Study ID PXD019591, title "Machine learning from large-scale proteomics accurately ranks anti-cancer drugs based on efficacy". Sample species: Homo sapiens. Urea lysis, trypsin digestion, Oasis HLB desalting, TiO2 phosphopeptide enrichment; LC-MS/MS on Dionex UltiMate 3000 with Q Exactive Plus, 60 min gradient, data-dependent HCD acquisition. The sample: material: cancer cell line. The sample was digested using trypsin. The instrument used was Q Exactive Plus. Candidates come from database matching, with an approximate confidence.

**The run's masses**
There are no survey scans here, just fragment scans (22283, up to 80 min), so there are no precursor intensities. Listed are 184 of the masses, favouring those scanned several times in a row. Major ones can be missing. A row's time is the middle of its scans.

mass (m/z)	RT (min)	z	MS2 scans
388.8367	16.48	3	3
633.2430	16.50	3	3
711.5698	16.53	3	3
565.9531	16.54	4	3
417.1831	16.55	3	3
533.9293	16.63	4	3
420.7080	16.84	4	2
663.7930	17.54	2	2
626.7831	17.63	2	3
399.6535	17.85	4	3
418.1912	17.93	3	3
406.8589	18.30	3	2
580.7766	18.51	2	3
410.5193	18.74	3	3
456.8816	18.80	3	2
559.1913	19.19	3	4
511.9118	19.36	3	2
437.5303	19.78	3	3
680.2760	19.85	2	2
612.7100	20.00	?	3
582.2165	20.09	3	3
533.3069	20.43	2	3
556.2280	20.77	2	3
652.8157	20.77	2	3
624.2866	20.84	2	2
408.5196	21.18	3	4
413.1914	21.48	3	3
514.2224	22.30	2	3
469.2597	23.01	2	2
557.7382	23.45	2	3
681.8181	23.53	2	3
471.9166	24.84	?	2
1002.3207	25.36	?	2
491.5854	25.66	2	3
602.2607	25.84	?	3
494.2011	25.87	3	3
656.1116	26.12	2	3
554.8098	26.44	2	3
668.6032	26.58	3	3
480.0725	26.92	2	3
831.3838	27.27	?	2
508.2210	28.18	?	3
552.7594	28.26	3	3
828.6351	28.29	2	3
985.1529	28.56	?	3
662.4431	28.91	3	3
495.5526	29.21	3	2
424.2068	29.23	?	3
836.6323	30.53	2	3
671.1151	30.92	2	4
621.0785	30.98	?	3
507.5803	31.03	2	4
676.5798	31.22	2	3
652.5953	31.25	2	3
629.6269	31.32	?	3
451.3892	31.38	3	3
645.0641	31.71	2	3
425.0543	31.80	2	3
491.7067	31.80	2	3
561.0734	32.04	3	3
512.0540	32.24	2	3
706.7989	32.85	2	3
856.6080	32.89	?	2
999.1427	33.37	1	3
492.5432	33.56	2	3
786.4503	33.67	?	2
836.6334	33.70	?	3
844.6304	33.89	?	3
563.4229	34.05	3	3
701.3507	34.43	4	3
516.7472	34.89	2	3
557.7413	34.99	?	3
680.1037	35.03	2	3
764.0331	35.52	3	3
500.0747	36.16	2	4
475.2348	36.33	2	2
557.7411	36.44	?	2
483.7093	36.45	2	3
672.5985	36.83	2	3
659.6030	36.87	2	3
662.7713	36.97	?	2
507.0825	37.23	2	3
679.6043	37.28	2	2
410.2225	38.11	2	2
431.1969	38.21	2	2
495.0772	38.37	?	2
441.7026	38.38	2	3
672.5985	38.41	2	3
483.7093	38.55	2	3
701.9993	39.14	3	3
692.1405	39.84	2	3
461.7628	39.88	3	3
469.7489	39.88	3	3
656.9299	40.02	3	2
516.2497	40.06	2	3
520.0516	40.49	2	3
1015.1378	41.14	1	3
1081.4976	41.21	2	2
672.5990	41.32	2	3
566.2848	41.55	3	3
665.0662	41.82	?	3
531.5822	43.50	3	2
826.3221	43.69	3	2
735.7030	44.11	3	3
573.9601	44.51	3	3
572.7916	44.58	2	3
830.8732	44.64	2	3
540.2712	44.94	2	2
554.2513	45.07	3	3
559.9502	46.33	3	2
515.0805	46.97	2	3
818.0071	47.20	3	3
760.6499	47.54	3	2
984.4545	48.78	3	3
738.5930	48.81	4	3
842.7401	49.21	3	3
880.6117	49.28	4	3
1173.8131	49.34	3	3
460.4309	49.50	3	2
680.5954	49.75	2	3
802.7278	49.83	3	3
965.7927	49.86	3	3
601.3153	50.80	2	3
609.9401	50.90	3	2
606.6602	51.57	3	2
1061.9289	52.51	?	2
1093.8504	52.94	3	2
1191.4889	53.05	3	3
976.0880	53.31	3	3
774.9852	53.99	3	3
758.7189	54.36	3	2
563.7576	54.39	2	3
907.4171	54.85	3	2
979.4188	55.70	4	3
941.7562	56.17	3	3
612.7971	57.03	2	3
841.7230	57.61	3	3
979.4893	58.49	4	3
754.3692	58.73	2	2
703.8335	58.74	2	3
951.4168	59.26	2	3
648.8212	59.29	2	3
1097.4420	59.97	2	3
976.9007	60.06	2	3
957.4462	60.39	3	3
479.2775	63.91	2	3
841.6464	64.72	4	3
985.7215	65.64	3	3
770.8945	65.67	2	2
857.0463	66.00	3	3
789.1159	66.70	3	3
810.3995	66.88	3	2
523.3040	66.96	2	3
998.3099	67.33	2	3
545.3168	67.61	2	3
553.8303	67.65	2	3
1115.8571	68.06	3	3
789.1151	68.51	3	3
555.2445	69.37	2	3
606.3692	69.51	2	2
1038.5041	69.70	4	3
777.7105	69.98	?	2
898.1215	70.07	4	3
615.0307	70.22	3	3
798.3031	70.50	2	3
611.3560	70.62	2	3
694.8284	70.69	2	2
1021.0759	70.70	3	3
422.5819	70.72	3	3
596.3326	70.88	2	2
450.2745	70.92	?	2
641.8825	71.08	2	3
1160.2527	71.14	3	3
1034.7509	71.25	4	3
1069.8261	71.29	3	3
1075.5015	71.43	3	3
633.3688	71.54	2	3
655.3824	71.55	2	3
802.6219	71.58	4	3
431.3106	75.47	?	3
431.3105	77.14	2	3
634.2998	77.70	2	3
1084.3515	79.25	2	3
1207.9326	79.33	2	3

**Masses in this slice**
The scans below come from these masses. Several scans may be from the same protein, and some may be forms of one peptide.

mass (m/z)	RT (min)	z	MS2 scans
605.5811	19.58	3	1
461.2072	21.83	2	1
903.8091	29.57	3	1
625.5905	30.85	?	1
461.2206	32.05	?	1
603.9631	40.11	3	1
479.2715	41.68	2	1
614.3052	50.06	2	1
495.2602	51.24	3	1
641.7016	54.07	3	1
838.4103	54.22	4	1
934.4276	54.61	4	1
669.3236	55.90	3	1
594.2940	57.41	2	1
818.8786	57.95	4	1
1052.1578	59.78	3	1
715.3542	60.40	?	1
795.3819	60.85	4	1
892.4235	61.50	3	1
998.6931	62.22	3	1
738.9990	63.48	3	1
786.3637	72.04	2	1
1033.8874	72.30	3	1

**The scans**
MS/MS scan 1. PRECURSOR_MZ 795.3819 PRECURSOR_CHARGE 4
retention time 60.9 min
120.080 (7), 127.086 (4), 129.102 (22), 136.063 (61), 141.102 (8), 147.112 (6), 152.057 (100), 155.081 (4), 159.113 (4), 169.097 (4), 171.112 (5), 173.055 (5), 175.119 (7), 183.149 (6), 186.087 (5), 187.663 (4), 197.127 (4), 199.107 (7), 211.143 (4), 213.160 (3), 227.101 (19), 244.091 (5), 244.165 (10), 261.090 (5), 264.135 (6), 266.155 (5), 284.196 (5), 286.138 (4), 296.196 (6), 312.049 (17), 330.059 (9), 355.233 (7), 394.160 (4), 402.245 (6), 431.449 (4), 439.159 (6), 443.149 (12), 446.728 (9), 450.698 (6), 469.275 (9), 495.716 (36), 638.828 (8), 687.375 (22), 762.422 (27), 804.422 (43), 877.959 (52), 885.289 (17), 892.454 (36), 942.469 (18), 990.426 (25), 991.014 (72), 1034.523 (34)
Ion assignments:
m/z 991.014: y19(2+)
m/z 877.959: y17(2+)
m/z 804.422: y16(2+)
m/z 1034.523: y20(2+)
m/z 687.375: y7
m/z 885.289: b7
m/z 443.149: b7(2+)
m/z 175.119: y1
m/z 120.080: F immonium
m/z 450.698: b8-H3PO4(2+)
m/z 402.245: y4
m/z 244.091: ADG internal
m/z 394.160: b7-H3PO4(2+)
m/z 286.138: GVE internal
Shortlist:
1. RGS[+79.9663]M[+15.9949]NNELLSPEFGPVRDPLADGVEGLGR 90%
From: Membrane-associated phosphatidylinositol transfer protein 1 (PITPNM1, O00562)

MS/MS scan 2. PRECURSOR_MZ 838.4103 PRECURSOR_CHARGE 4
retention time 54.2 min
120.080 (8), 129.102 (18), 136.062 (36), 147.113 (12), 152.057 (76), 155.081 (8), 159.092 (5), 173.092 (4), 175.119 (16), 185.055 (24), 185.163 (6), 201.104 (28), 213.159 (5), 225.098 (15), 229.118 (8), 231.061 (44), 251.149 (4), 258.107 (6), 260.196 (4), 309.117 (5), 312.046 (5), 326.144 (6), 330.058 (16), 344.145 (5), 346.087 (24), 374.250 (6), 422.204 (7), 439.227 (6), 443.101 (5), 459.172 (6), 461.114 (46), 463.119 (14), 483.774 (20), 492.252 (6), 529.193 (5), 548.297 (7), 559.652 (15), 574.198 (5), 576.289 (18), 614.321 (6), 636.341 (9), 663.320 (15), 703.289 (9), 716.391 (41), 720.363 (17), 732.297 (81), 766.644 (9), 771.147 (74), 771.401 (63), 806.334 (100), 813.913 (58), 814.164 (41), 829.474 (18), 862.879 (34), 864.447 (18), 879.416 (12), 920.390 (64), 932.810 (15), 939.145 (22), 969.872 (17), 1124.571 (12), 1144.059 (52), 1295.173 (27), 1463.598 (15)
Ion assignments:
m/z 813.913: precursor-H3PO4(4+)
m/z 1144.059: b22(2+)
m/z 716.391: y7-H3PO4
m/z 814.164: precursor-H3PO4(4+)+i
m/z 483.774: y9-H3PO4(2+)
m/z 576.289: b6
m/z 129.102: y1-H2O
m/z 829.474: y8-H3PO4
m/z 663.320: b7
m/z 147.113: y1
m/z 422.204: b5-NH3
m/z 548.297: a6
m/z 326.144: b4
m/z 439.227: b5
m/z 309.117: b4-NH3
m/z 260.196: y2
Shortlist:
1. GNPGLHSPMLDLDNDTRPSVLGHLSQTAS[+79.9663]LK 45%
2. GNPGLHSPMLDLDNDTRPSVLGHLSQT[+79.9663]ASLK 25%
3. GNPGLHSPMLDLDNDTRPSVLGHLS[+79.9663]QTASLK 20%
The peaks do not settle the modification site.
From: Exocyst complex component 2 (EXOC2, Q96KP1)

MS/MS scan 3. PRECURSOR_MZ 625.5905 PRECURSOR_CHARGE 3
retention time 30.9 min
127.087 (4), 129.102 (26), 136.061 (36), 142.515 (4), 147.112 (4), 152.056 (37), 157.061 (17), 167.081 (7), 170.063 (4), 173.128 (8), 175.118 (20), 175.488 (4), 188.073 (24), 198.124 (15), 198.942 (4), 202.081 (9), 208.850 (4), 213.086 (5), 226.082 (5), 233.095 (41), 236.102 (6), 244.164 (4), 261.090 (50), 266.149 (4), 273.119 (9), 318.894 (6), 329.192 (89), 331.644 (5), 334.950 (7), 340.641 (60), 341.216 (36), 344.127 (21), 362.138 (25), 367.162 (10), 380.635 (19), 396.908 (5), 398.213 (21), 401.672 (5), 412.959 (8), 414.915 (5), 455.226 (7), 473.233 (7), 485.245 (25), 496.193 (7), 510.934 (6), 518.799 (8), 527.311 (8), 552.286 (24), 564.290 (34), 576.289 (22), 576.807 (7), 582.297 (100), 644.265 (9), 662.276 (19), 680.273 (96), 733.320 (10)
Ion assignments:
m/z 582.297: y6-H3PO4
m/z 680.273: y6
m/z 329.192: y3
m/z 340.641: y6(2+)
m/z 261.090: b2
m/z 233.095: a2
m/z 485.245: y5-H3PO4
m/z 362.138: b3
m/z 344.127: b3-H2O
m/z 398.213: y4-H3PO4
m/z 175.118: y1
m/z 662.276: b6
m/z 733.320: b7
m/z 644.265: b6-H2O
m/z 273.119: SNA internal
m/z 202.081: SN internal
m/z 496.193: y4
Shortlist:
1. METVSNASSSSNPSS[+79.9663]PGR 98%
From: Sister chromatid cohesion protein PDS5 homolog B (PDS5B, Q9NTI5)

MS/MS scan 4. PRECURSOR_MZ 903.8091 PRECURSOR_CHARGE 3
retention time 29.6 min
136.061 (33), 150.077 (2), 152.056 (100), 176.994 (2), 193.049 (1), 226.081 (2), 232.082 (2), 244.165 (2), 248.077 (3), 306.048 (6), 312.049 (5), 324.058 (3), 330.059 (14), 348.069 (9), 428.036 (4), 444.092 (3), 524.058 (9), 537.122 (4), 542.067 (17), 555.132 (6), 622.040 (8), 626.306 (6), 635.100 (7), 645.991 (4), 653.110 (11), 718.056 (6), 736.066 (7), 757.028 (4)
Ion assignments: none made
Shortlist: no peptide assigned

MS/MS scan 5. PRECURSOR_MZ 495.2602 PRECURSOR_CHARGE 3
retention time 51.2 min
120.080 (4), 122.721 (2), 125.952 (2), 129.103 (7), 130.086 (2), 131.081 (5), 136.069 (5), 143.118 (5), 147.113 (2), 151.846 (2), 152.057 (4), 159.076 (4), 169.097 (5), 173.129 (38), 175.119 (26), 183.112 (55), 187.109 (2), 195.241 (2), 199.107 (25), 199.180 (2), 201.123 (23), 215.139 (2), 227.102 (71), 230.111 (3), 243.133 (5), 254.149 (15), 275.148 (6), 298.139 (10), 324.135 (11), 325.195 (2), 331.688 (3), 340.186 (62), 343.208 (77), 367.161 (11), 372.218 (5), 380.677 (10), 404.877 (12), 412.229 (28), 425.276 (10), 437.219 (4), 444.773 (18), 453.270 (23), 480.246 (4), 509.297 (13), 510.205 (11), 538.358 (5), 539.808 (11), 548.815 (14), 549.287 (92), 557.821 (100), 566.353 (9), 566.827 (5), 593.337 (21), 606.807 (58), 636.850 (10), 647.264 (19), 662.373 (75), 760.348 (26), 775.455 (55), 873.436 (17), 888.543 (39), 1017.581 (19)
Ion assignments:
m/z 557.821: y10-H3PO4(2+)
m/z 549.287: y5-H3PO4
m/z 343.208: y3
m/z 662.373: y6-H3PO4
m/z 227.102: PE internal
m/z 340.186: PEL internal
m/z 606.807: y10(2+)
m/z 775.455: y7-H3PO4
m/z 183.112: b2-H2O
m/z 888.543: y8-H3PO4
m/z 173.129: a2
m/z 412.229: y4-H3PO4
m/z 175.119: y1
m/z 760.348: y6
m/z 199.107: PE-CO internal
m/z 201.123: b2
m/z 453.270: PELL internal
m/z 1017.581: y9-H3PO4
m/z 647.264: y5
m/z 444.773: y8-H3PO4(2+)
m/z 873.436: y7
m/z 254.149: b3-H2O
m/z 509.297: y9-H3PO4(2+)
m/z 404.877: y10(3+)
m/z 324.135: y5(2+)
m/z 510.205: y4
m/z 298.139: APE internal
m/z 636.850: y12-H3PO4(2+)
m/z 380.677: y6(2+)
m/z 566.353: PELLL internal
m/z 275.148: y5-H3PO4(2+)
m/z 243.133: EL internal
m/z 169.097: AP internal
m/z 131.081: SA-CO internal
m/z 480.246: b5-H2O
m/z 437.219: y7(2+)
m/z 159.076: SA internal
m/z 331.688: y6-H3PO4(2+)
m/z 325.195: y3-H2O
m/z 215.139: EL-CO internal
Shortlist:
1. ISAPELLLHS[+79.9663]PAR 99%
From: Zinc finger protein 318 (ZNF318, Q5VUA4)

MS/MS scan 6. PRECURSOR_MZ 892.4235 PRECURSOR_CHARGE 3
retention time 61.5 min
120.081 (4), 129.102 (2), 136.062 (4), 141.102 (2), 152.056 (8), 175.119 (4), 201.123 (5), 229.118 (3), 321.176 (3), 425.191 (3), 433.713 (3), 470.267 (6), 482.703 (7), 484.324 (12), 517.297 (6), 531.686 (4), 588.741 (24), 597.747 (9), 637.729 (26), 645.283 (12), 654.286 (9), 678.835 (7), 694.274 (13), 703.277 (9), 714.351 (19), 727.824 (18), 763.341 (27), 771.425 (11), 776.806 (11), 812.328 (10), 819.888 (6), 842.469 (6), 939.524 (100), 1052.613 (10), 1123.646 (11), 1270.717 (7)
Ion assignments:
m/z 939.524: y9
m/z 763.341: b14-H3PO4(2+)
m/z 637.729: b11-H2O(2+)
m/z 727.824: b13-H3PO4(2+)
m/z 694.274: b12-H2O(2+)
m/z 484.324: y4
m/z 776.806: b13(2+)
m/z 1123.646: y11
m/z 771.425: y7
m/z 1052.613: y10
m/z 812.328: b14(2+)
m/z 654.286: b12-H3PO4(2+)
m/z 597.747: b11-H3PO4(2+)
m/z 703.277: b12(2+)
m/z 1270.717: y12
m/z 482.703: b9-H3PO4(2+)
m/z 842.469: y8
m/z 470.267: y9(2+)
m/z 819.888: b15-H3PO4(2+)
m/z 175.119: y1
m/z 531.686: b9(2+)
m/z 120.081: F immonium
m/z 425.191: b8-H3PO4(2+)
Shortlist:
1. RRGS[+79.9663]S[+79.9663]GSVDETLFALPAASEPVIR 30%
2. RRGS[+79.9663]SGS[+79.9663]VDETLFALPAASEPVIR 30%
3. RRGSS[+79.9663]GS[+79.9663]VDETLFALPAASEPVIR 25%
The peaks do not settle the modification site.
From: Reticulon-4 (RTN4, Q9NQC3)

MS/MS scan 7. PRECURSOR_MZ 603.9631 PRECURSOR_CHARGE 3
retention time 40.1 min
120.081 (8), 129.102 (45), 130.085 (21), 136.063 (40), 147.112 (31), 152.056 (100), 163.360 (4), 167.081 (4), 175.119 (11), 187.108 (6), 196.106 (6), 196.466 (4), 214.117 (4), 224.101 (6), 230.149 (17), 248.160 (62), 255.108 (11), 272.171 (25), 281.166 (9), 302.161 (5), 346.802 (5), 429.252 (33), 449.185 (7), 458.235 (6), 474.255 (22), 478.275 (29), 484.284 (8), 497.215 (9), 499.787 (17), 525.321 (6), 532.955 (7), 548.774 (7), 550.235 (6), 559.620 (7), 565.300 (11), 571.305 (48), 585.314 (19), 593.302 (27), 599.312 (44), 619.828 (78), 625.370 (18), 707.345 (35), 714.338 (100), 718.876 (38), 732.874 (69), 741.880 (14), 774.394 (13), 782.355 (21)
Ion assignments:
m/z 714.338: b6
m/z 619.828: b11-H3PO4(2+)
m/z 732.874: b13-H3PO4(2+)
m/z 248.160: y2
m/z 571.305: precursor-H3PO4(3+)
m/z 129.102: y1-H2O
m/z 599.312: b5
m/z 147.112: y1
m/z 474.255: y4
m/z 130.085: y1-NH3
m/z 585.314: b10(2+)
m/z 230.149: y2-H2O
m/z 499.787: y9-H3PO4(2+)
m/z 255.108: b2-NH3
m/z 484.284: b4
m/z 548.774: y9(2+)
m/z 187.108: VS internal
Shortlist:
1. DRVLDDVSIRS[+79.9663]PETK 95%
From: Nucleosome-remodeling factor subunit BPTF (BPTF, Q12830)

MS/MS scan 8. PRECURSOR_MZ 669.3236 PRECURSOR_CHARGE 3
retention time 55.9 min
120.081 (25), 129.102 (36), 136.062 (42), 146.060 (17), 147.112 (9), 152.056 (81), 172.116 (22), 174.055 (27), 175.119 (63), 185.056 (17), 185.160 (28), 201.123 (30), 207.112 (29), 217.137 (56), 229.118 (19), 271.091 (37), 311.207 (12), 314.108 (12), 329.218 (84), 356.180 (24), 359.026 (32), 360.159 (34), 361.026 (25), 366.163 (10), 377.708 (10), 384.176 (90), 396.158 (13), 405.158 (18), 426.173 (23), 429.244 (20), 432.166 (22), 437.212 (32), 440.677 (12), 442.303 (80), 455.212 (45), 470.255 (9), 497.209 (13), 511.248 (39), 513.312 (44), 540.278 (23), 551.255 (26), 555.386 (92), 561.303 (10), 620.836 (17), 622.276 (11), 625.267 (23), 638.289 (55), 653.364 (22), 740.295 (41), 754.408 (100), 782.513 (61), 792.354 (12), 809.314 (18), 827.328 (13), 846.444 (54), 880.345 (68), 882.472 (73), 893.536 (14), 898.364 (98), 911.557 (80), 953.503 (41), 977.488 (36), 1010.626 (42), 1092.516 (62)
Ion assignments:
m/z 898.364: b9
m/z 555.386: y5-H3PO4
m/z 329.218: y3-H3PO4
m/z 442.303: y4-H3PO4
m/z 911.557: y8-H3PO4
m/z 880.345: b9-H2O
m/z 782.513: y7-H3PO4
m/z 1010.626: y9-H3PO4
m/z 740.295: b7
m/z 129.102: y1-H2O
m/z 625.267: b6
m/z 540.278: y4
m/z 426.173: b4
m/z 653.364: y5
m/z 405.158: b8-H2O(2+)
m/z 809.314: b8-H2O
m/z 185.056: b2-NH3
m/z 497.209: b5
m/z 827.328: b8
m/z 440.677: b9-H2O(2+)
m/z 314.108: y2
m/z 147.112: y1
Shortlist:
1. SNHSAQDSAVENLLLLS[+79.9663]K 99%
From: DNA-binding protein Ikaros (IKZF1, Q13422)

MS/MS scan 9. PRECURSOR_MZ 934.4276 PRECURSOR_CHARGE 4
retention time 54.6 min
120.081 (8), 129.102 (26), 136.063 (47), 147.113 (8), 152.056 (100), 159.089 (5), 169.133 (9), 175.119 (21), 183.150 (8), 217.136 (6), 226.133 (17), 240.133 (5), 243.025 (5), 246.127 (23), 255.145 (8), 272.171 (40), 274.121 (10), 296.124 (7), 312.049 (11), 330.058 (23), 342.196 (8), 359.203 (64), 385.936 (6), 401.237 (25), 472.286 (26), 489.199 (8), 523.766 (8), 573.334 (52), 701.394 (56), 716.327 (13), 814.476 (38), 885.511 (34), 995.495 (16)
Ion assignments:
m/z 359.203: y3
m/z 701.394: y6
m/z 573.334: y5
m/z 272.171: y2
m/z 814.476: y7
m/z 885.511: y8
m/z 472.286: y4
m/z 175.119: y1
m/z 716.327: b6-H3PO4
m/z 342.196: y6-H2O(2+)
m/z 255.145: y2-NH3
m/z 240.133: b2-H2O
Shortlist:
1. EKEPS[+79.9663]YPMPVQETQAPESPGENSEQALQTLSPR 45%
2. EKEPSYPMPVQETQAPES[+79.9663]PGENSEQALQTLSPR 30%
3. EKEPSYPMPVQETQAPESPGENS[+79.9663]EQALQTLSPR 5%
4. EKEPSYPMPVQET[+79.9663]QAPESPGENSEQALQTLSPR 5%
The peaks do not settle the modification site.
From: Mitochondrial antiviral-signaling protein (MAVS, Q7Z434)

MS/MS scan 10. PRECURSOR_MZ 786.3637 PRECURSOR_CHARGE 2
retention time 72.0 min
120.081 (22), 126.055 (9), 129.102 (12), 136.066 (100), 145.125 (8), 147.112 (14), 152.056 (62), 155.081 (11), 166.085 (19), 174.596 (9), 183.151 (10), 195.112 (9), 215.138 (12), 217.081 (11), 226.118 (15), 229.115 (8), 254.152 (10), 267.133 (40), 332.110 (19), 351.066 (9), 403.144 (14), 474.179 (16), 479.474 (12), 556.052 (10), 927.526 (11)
Ion assignments: none made
Shortlist: unknown

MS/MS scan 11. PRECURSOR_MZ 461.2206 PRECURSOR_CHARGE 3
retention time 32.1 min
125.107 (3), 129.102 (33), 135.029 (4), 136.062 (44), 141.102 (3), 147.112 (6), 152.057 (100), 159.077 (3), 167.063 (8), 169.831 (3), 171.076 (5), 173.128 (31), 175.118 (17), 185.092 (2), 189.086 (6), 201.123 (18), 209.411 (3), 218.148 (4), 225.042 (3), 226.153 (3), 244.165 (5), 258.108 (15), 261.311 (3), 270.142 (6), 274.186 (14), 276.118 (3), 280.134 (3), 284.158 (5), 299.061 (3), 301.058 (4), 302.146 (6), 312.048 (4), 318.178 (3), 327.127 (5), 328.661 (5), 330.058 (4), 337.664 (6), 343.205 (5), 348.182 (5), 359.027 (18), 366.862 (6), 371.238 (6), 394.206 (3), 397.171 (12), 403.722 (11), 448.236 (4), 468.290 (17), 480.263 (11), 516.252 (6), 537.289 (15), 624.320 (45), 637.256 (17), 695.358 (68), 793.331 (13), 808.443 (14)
Ion assignments:
m/z 695.358: y7-H3PO4
m/z 624.320: y6-H3PO4
m/z 173.128: a2
m/z 201.123: b2
m/z 175.118: y1
m/z 537.289: y5-H3PO4
m/z 258.108: SST-H2O internal
m/z 274.186: y2
m/z 808.443: y8-H3PO4
m/z 793.331: y7
m/z 397.171: y7(2+)
m/z 480.263: y4-H3PO4
m/z 270.142: b3-H2O
m/z 189.086: ST internal
m/z 171.076: ST-H2O internal
m/z 343.205: y3-H3PO4
m/z 348.182: y7-H3PO4(2+)
m/z 448.236: y9-H3PO4(2+)
m/z 276.118: SST internal
m/z 159.077: AS internal
Shortlist:
1. LSSTSLASGHS[+79.9663]VR 99%
From: Serine/threonine-protein kinase D2 (PRKD2, Q9BZL6)

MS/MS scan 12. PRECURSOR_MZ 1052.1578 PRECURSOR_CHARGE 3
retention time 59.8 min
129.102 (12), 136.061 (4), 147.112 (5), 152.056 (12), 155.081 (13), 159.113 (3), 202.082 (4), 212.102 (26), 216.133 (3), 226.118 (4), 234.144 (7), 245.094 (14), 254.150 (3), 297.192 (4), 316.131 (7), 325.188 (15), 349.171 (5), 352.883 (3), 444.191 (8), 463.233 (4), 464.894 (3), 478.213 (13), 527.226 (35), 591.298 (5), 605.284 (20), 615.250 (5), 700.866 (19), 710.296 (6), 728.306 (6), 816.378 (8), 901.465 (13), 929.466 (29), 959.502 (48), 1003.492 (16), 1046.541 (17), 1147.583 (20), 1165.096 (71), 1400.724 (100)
Ion assignments:
m/z 1400.724: y14
m/z 1165.096: y22(2+)
m/z 959.502: y9
m/z 212.102: PN internal
m/z 1147.583: y11
m/z 605.284: PPC[+57.0215]HL internal
m/z 700.866: y14(2+)
m/z 1046.541: y10
m/z 325.188: LPN internal
m/z 245.094: PM[+15.9949] internal
m/z 478.213: y4
m/z 155.081: PG internal
m/z 129.102: y1-H2O
m/z 444.191: PM[+15.9949]AQ internal
m/z 234.144: y2
m/z 316.131: PM[+15.9949]A internal
m/z 728.306: b7-H3PO4
m/z 349.171: y3
m/z 591.298: y5
m/z 147.112: y1
m/z 202.082: b2
m/z 216.133: y2-H2O
m/z 254.150: PGV internal
Shortlist:
1. NSPM[+15.9949]AQT[+79.9663]PPC[+57.0215]HLPNIPGVTSPGTLIEDSK 65%
2. NS[+79.9663]PM[+15.9949]AQTPPC[+57.0215]HLPNIPGVTSPGTLIEDSK 25%
The peaks do not settle the modification site.
From: Eukaryotic translation initiation factor 4E-binding protein 2 (EIF4EBP2, Q13542)

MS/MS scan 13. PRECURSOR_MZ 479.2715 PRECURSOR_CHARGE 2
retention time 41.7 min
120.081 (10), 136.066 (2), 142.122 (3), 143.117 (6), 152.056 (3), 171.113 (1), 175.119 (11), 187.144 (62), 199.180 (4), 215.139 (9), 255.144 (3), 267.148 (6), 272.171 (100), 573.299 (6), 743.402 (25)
Ion assignments:
m/z 272.171: y2
m/z 187.144: a2
m/z 743.402: y7
m/z 175.119: y1
m/z 215.139: b2
m/z 573.299: y5
m/z 143.117: IG-CO internal
m/z 255.144: y2-NH3
m/z 171.113: IG internal
Shortlist:
1. TIGISVDPR 80%
2. something unlisted 20%
From: Large ribosomal subunit protein eL13 (RPL13, P26373), if the peptide is right

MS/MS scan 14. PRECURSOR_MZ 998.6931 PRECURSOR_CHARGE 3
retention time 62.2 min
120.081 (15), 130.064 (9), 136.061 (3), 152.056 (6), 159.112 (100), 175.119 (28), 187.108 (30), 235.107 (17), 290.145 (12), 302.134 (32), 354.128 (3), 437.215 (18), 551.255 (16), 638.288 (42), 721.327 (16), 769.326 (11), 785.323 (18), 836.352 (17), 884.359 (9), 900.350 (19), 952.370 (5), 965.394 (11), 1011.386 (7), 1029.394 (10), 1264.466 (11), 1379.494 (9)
Ion assignments: none made
Shortlist: unidentified

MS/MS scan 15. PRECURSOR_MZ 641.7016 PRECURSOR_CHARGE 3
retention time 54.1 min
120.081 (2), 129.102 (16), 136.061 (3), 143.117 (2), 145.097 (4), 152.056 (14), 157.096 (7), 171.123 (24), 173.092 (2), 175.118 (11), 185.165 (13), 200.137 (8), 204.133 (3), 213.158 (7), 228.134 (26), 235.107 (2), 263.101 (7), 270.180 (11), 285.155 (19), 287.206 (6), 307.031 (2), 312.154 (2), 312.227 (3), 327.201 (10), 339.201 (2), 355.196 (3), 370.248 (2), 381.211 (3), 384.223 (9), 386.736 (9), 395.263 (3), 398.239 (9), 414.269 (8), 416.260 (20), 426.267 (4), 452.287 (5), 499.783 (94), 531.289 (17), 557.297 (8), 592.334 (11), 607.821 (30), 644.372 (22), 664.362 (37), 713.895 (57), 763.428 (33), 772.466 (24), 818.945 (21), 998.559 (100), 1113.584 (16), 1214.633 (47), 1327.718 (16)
Ion assignments:
m/z 998.559: y8
m/z 499.783: y8(2+)
m/z 713.895: y12(2+)
m/z 1214.633: y10
m/z 664.362: y11(2+)
m/z 763.428: y13(2+)
m/z 607.821: y10(2+)
m/z 228.134: VQ internal
m/z 772.466: y6
m/z 644.372: y5
m/z 818.945: y14-NH3(2+)
m/z 416.260: y3
m/z 285.155: GVQ internal
m/z 531.289: y4
m/z 129.102: GV-CO internal
m/z 1113.584: y9
m/z 1327.718: y11
m/z 185.165: VI-CO internal
m/z 270.180: b3
m/z 175.118: y1
m/z 327.201: VQV internal
m/z 398.239: b4
m/z 386.736: y6(2+)
m/z 384.223: GVQV internal
m/z 557.297: y9(2+)
m/z 200.137: VQ-CO internal
m/z 157.096: GV internal
m/z 213.158: VI internal
m/z 426.267: VQVV internal
m/z 381.211: b4-NH3
m/z 355.196: PEK internal
m/z 312.227: VVI internal
m/z 143.117: a2
Shortlist:
1. LGVQVVITDPEKLDQIR 99%
From: T-complex protein 1 subunit alpha (TCP1, P17987)

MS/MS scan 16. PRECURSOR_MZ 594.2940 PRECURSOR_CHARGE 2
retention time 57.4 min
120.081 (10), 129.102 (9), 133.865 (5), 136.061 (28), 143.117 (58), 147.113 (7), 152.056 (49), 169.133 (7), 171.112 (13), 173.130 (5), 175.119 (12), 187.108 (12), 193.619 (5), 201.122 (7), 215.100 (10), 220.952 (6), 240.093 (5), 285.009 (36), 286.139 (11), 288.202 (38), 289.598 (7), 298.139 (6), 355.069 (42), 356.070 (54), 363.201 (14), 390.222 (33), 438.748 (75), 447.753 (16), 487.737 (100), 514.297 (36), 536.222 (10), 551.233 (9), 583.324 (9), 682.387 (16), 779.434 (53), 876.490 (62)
Ion assignments: none made
Shortlist: none found

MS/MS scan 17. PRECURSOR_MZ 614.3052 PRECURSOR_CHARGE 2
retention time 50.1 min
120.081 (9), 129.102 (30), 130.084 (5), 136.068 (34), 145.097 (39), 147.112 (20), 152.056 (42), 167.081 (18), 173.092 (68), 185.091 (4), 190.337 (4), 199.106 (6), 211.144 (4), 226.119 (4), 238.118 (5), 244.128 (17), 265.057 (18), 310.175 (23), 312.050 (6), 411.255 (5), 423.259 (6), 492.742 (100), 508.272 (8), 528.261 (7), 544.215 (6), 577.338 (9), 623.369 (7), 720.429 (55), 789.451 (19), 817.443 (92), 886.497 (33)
Ion assignments:
m/z 492.742: y8(2+)
m/z 173.092: b2
m/z 720.429: y6
m/z 145.097: a2
m/z 886.497: y8-H3PO4
m/z 129.102: y1-H2O
m/z 310.175: y2
m/z 147.112: y1
m/z 789.451: y7-H3PO4
m/z 167.081: PS-H2O internal
m/z 265.057: PS[+79.9663] internal
m/z 244.128: b3
m/z 528.261: y9(2+)
m/z 623.369: y5
m/z 423.259: y3
m/z 130.084: y1-NH3
m/z 185.091: PS internal
m/z 226.119: b3-H2O
Shortlist:
1. TAAPS[+79.9663]PSLLYK 99%
From: Death-inducer obliterator 1 (DIDO1, Q9BTC0)

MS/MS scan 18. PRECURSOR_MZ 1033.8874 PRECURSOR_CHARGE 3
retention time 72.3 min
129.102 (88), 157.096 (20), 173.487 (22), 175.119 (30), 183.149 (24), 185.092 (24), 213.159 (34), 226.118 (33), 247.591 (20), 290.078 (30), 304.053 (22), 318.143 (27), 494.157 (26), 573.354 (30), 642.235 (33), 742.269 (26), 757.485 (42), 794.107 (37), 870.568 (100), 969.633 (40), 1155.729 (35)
Ion assignments:
m/z 870.568: y8
m/z 129.102: y1-H2O
m/z 757.485: y7
m/z 969.633: y9
m/z 1155.729: y11
m/z 213.159: b2
m/z 573.354: y5
Shortlist:
1. VLC[+57.0215]ELADLQDKEVGDGTTSVVIIAAELLK 60%
2. something unlisted 40%
From: T-complex protein 1 subunit alpha (TCP1, P17987), if the peptide is right

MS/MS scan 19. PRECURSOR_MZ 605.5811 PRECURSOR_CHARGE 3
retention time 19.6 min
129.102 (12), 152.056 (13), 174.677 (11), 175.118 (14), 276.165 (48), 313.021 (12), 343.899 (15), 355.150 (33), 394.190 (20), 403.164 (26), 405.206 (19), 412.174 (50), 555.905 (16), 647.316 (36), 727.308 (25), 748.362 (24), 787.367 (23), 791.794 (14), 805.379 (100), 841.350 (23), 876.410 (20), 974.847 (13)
Ion assignments:
m/z 805.379: y7
m/z 276.165: y2
m/z 647.316: y5
m/z 727.308: b7-H3PO4
m/z 748.362: y6
m/z 841.350: b8-H3PO4
m/z 787.367: y7-H2O
m/z 876.410: y8
m/z 394.190: y7-H2O(2+)
m/z 405.206: y3
m/z 175.118: y1
Shortlist:
1. EGRGES[+79.9663]ENAGTNQETR 99%
From: Serine/arginine-rich splicing factor 4 (SRSF4, Q08170)

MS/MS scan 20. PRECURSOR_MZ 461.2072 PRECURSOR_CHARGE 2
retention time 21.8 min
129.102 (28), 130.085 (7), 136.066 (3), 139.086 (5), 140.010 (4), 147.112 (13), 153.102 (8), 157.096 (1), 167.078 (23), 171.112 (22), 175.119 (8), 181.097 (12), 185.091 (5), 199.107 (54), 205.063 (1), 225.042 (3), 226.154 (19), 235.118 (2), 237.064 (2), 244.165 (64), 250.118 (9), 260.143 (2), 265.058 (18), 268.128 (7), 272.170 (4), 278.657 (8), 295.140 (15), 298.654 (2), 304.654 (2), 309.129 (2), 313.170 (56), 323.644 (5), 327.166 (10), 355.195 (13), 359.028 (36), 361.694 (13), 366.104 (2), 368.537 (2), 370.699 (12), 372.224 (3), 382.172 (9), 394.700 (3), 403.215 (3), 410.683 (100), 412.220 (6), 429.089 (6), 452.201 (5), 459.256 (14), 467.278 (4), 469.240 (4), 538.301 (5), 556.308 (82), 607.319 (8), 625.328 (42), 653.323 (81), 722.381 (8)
Ion assignments:
m/z 410.683: y7(2+)
m/z 556.308: y5
m/z 244.165: y2
m/z 313.170: y6-H3PO4(2+)
m/z 199.107: b2
m/z 625.328: y6-H3PO4
m/z 129.102: y1-H2O
m/z 171.112: a2
m/z 226.154: y2-H2O
m/z 265.058: PS[+79.9663] internal
m/z 459.256: y4
m/z 147.112: y1
m/z 355.195: y3-NH3
m/z 361.694: y7-H3PO4(2+)
m/z 181.097: b2-H2O
m/z 278.657: y5(2+)
m/z 722.381: y7-H3PO4
m/z 268.128: b3-H3PO4
m/z 130.085: y1-NH3
m/z 412.220: precursor-H3PO4(2+)
m/z 538.301: y5-H2O
m/z 185.091: PS internal
m/z 452.201: precursor-H2O(2+)
m/z 372.224: y3
m/z 237.064: PS[+79.9663]-CO internal
m/z 366.104: b3
m/z 157.096: PS-CO internal
Shortlist:
1. TPS[+79.9663]PSQPK 99%
From: Sister chromatid cohesion protein PDS5 homolog B (PDS5B, Q9NTI5)

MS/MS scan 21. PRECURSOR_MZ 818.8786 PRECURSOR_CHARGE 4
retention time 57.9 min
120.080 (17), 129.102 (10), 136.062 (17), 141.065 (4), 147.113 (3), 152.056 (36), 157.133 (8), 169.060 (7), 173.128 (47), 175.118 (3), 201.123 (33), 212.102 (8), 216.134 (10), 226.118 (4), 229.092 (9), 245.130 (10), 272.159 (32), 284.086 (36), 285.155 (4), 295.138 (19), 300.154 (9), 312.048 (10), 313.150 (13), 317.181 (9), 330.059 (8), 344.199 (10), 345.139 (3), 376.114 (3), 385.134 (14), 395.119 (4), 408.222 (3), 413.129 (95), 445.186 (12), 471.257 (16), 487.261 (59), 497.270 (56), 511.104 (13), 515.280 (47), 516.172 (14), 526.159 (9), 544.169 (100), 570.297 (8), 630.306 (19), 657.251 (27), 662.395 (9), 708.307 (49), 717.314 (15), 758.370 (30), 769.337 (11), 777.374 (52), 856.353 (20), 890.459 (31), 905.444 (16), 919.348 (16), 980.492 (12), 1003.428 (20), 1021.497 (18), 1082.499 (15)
Ion assignments:
m/z 487.261: y5
m/z 173.128: a2
m/z 201.123: b2
m/z 272.159: b3
m/z 758.370: y8-H3PO4
m/z 1003.428: y9
m/z 856.353: y8
m/z 120.080: F immonium
m/z 905.444: y9-H3PO4
m/z 313.150: TPGG internal
m/z 300.154: TTP internal
m/z 212.102: PGG internal
m/z 570.297: y6-H3PO4
m/z 175.118: y1
m/z 345.139: SDAA internal
Shortlist:
1. TVAISDAAQLPHDYC[+57.0215]TTPGGTLFSTT[+79.9663]PGGTR 75%
2. TVAISDAAQLPHDYC[+57.0215]TTPGGTLFS[+79.9663]TTPGGTR 10%
3. something unlisted 15%
The peaks do not settle the modification site.
From: Eukaryotic translation initiation factor 4E-binding protein 2 (EIF4EBP2, Q13542)

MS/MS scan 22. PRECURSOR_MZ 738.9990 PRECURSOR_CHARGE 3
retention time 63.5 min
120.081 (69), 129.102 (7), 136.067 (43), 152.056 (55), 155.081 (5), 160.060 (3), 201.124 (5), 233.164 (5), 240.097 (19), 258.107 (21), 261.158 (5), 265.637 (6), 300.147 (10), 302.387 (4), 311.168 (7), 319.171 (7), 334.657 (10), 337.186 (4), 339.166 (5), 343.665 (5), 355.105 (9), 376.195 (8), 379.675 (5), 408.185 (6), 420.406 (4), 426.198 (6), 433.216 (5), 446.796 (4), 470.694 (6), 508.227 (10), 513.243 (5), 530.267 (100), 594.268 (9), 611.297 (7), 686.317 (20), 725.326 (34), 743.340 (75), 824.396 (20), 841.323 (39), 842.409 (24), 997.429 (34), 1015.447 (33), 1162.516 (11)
Ion assignments:
m/z 530.267: y6
m/z 743.340: y9-H3PO4
m/z 120.081: F immonium
m/z 841.323: y9
m/z 997.429: b8-H2O
m/z 1015.447: b8
m/z 842.409: y10-H3PO4
m/z 258.107: EQ internal
m/z 686.317: y8-H3PO4
m/z 240.097: b2-NH3
m/z 1162.516: b9
m/z 300.147: y7-H3PO4(2+)
m/z 376.195: y4
m/z 611.297: b5-H2O
m/z 319.171: y3
m/z 265.637: y6(2+)
m/z 470.694: y10(2+)
m/z 426.198: b4-NH3
m/z 513.243: y6-NH3
m/z 433.216: y5
m/z 233.164: FL-CO internal
m/z 343.665: y8-H3PO4(2+)
m/z 155.081: PG internal
m/z 339.166: b3-NH3
m/z 261.158: FL internal
Shortlist:
1. QQVSWEQEFLVGSS[+79.9663]PGGSGR 90%
2. QQVSWEQEFLVGS[+79.9663]SPGGSGR 5%
The peaks do not settle the modification site.
From: Spindlin interactor and repressor of chromatin-binding protein (SPINDOC, Q9BUA3)

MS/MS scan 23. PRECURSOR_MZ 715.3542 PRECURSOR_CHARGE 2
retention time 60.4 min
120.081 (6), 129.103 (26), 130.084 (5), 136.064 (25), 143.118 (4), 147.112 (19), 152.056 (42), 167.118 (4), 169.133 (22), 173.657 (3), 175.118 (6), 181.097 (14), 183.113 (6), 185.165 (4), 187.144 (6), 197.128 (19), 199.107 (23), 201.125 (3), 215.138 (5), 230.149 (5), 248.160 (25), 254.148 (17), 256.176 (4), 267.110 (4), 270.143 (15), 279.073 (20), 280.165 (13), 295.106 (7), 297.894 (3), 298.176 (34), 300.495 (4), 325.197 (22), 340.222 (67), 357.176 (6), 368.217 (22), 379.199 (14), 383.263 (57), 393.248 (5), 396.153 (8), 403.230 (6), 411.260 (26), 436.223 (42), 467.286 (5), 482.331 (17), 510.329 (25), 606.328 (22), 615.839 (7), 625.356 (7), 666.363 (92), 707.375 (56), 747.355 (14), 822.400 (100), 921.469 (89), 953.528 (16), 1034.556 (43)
Ion assignments:
m/z 822.400: y8
m/z 666.363: precursor-H3PO4(2+)
m/z 921.469: y9
m/z 707.375: y7
m/z 1034.556: y10
m/z 436.223: y4
m/z 298.176: b3-H3PO4
m/z 129.103: y1-H2O
m/z 411.260: b4-H3PO4
m/z 248.160: y2
m/z 510.329: b5-H3PO4
m/z 606.328: y6
m/z 197.128: b2-H3PO4
m/z 147.112: y1
m/z 953.528: b10-H3PO4
m/z 379.199: y3
m/z 396.153: b3
m/z 625.356: b6-H3PO4
m/z 295.106: b2
m/z 615.839: y12-H2O(2+)
m/z 187.144: LT-CO internal
m/z 230.149: y2-H2O
m/z 215.138: LT internal
m/z 130.084: y1-NH3
m/z 267.110: a2
Shortlist:
1. T[+79.9663]LTIVDTGIGMTK 45%
2. T[+79.9663]LTLVDTGIGMTK 45%
3. TLT[+79.9663]IVDTGIGMTK 10%
From: Heat shock protein HSP 90-beta (HSP90AB1, P08238) (or a close relative)

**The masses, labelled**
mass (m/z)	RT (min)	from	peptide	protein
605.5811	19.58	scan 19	EGRGES[+79.9663]ENAGTNQETR	SRSF4
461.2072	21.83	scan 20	TPS[+79.9663]PSQPK	PDS5B
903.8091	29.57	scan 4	unassigned	-
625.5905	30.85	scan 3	METVSNASSSSNPSS[+79.9663]PGR	PDS5B
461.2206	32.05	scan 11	LSSTSLASGHS[+79.9663]VR	PRKD2
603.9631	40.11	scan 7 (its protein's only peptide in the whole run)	DRVLDDVSIRS[+79.9663]PETK	BPTF (rests on one peptide)
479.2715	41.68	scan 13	TIGISVDPR (uncertain)	RPL13, if the peptide is right
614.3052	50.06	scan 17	TAAPS[+79.9663]PSLLYK	DIDO1
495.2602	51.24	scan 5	ISAPELLLHS[+79.9663]PAR	ZNF318
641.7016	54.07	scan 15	LGVQVVITDPEKLDQIR	TCP1
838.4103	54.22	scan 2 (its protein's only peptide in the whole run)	GNPGLHSPMLDLDNDTRPSVLGHLSQTAS[+79.9663]LK (site uncertain)	EXOC2 (rests on one peptide)
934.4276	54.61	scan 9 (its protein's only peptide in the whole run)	EKEPS[+79.9663]YPMPVQETQAPESPGENSEQALQTLSPR (site uncertain)	MAVS (rests on one peptide)
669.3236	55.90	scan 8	SNHSAQDSAVENLLLLS[+79.9663]K	IKZF1
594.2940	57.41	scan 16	unassigned	-
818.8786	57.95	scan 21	TVAISDAAQLPHDYC[+57.0215]TTPGGTLFSTT[+79.9663]PGGTR (site uncertain)	EIF4EBP2
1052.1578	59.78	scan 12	NSPM[+15.9949]AQT[+79.9663]PPC[+57.0215]HLPNIPGVTSPGTLIEDSK (site uncertain)	EIF4EBP2
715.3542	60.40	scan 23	T[+79.9663]LTIVDTGIGMTK (site uncertain)	HSP90AB1 (or a close relative)
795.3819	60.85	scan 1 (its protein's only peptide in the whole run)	RGS[+79.9663]M[+15.9949]NNELLSPEFGPVRDPLADGVEGLGR	PITPNM1 (rests on one peptide)
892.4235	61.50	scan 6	RRGS[+79.9663]S[+79.9663]GSVDETLFALPAASEPVIR (site uncertain)	RTN4
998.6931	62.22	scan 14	unassigned	-
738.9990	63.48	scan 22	QQVSWEQEFLVGSS[+79.9663]PGGSGR (site uncertain)	SPINDOC
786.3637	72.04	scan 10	unassigned	-
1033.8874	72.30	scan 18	VLC[+57.0215]ELADLQDKEVGDGTTSVVIIAAELLK (uncertain)	TCP1, if the peptide is right

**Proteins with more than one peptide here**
- Scans 3 and 20: 2 peptides of Sister chromatid cohesion protein PDS5 homolog B (PDS5B, Q9NTI5). These scans cover residues 1152-1169 and 1381-1388 of its 1447 residues.
- Scans 12 and 21: 2 peptides of Eukaryotic translation initiation factor 4E-binding protein 2 (EIF4EBP2, Q13542). These scans cover residues 21-51 and 64-92 of its 120 residues.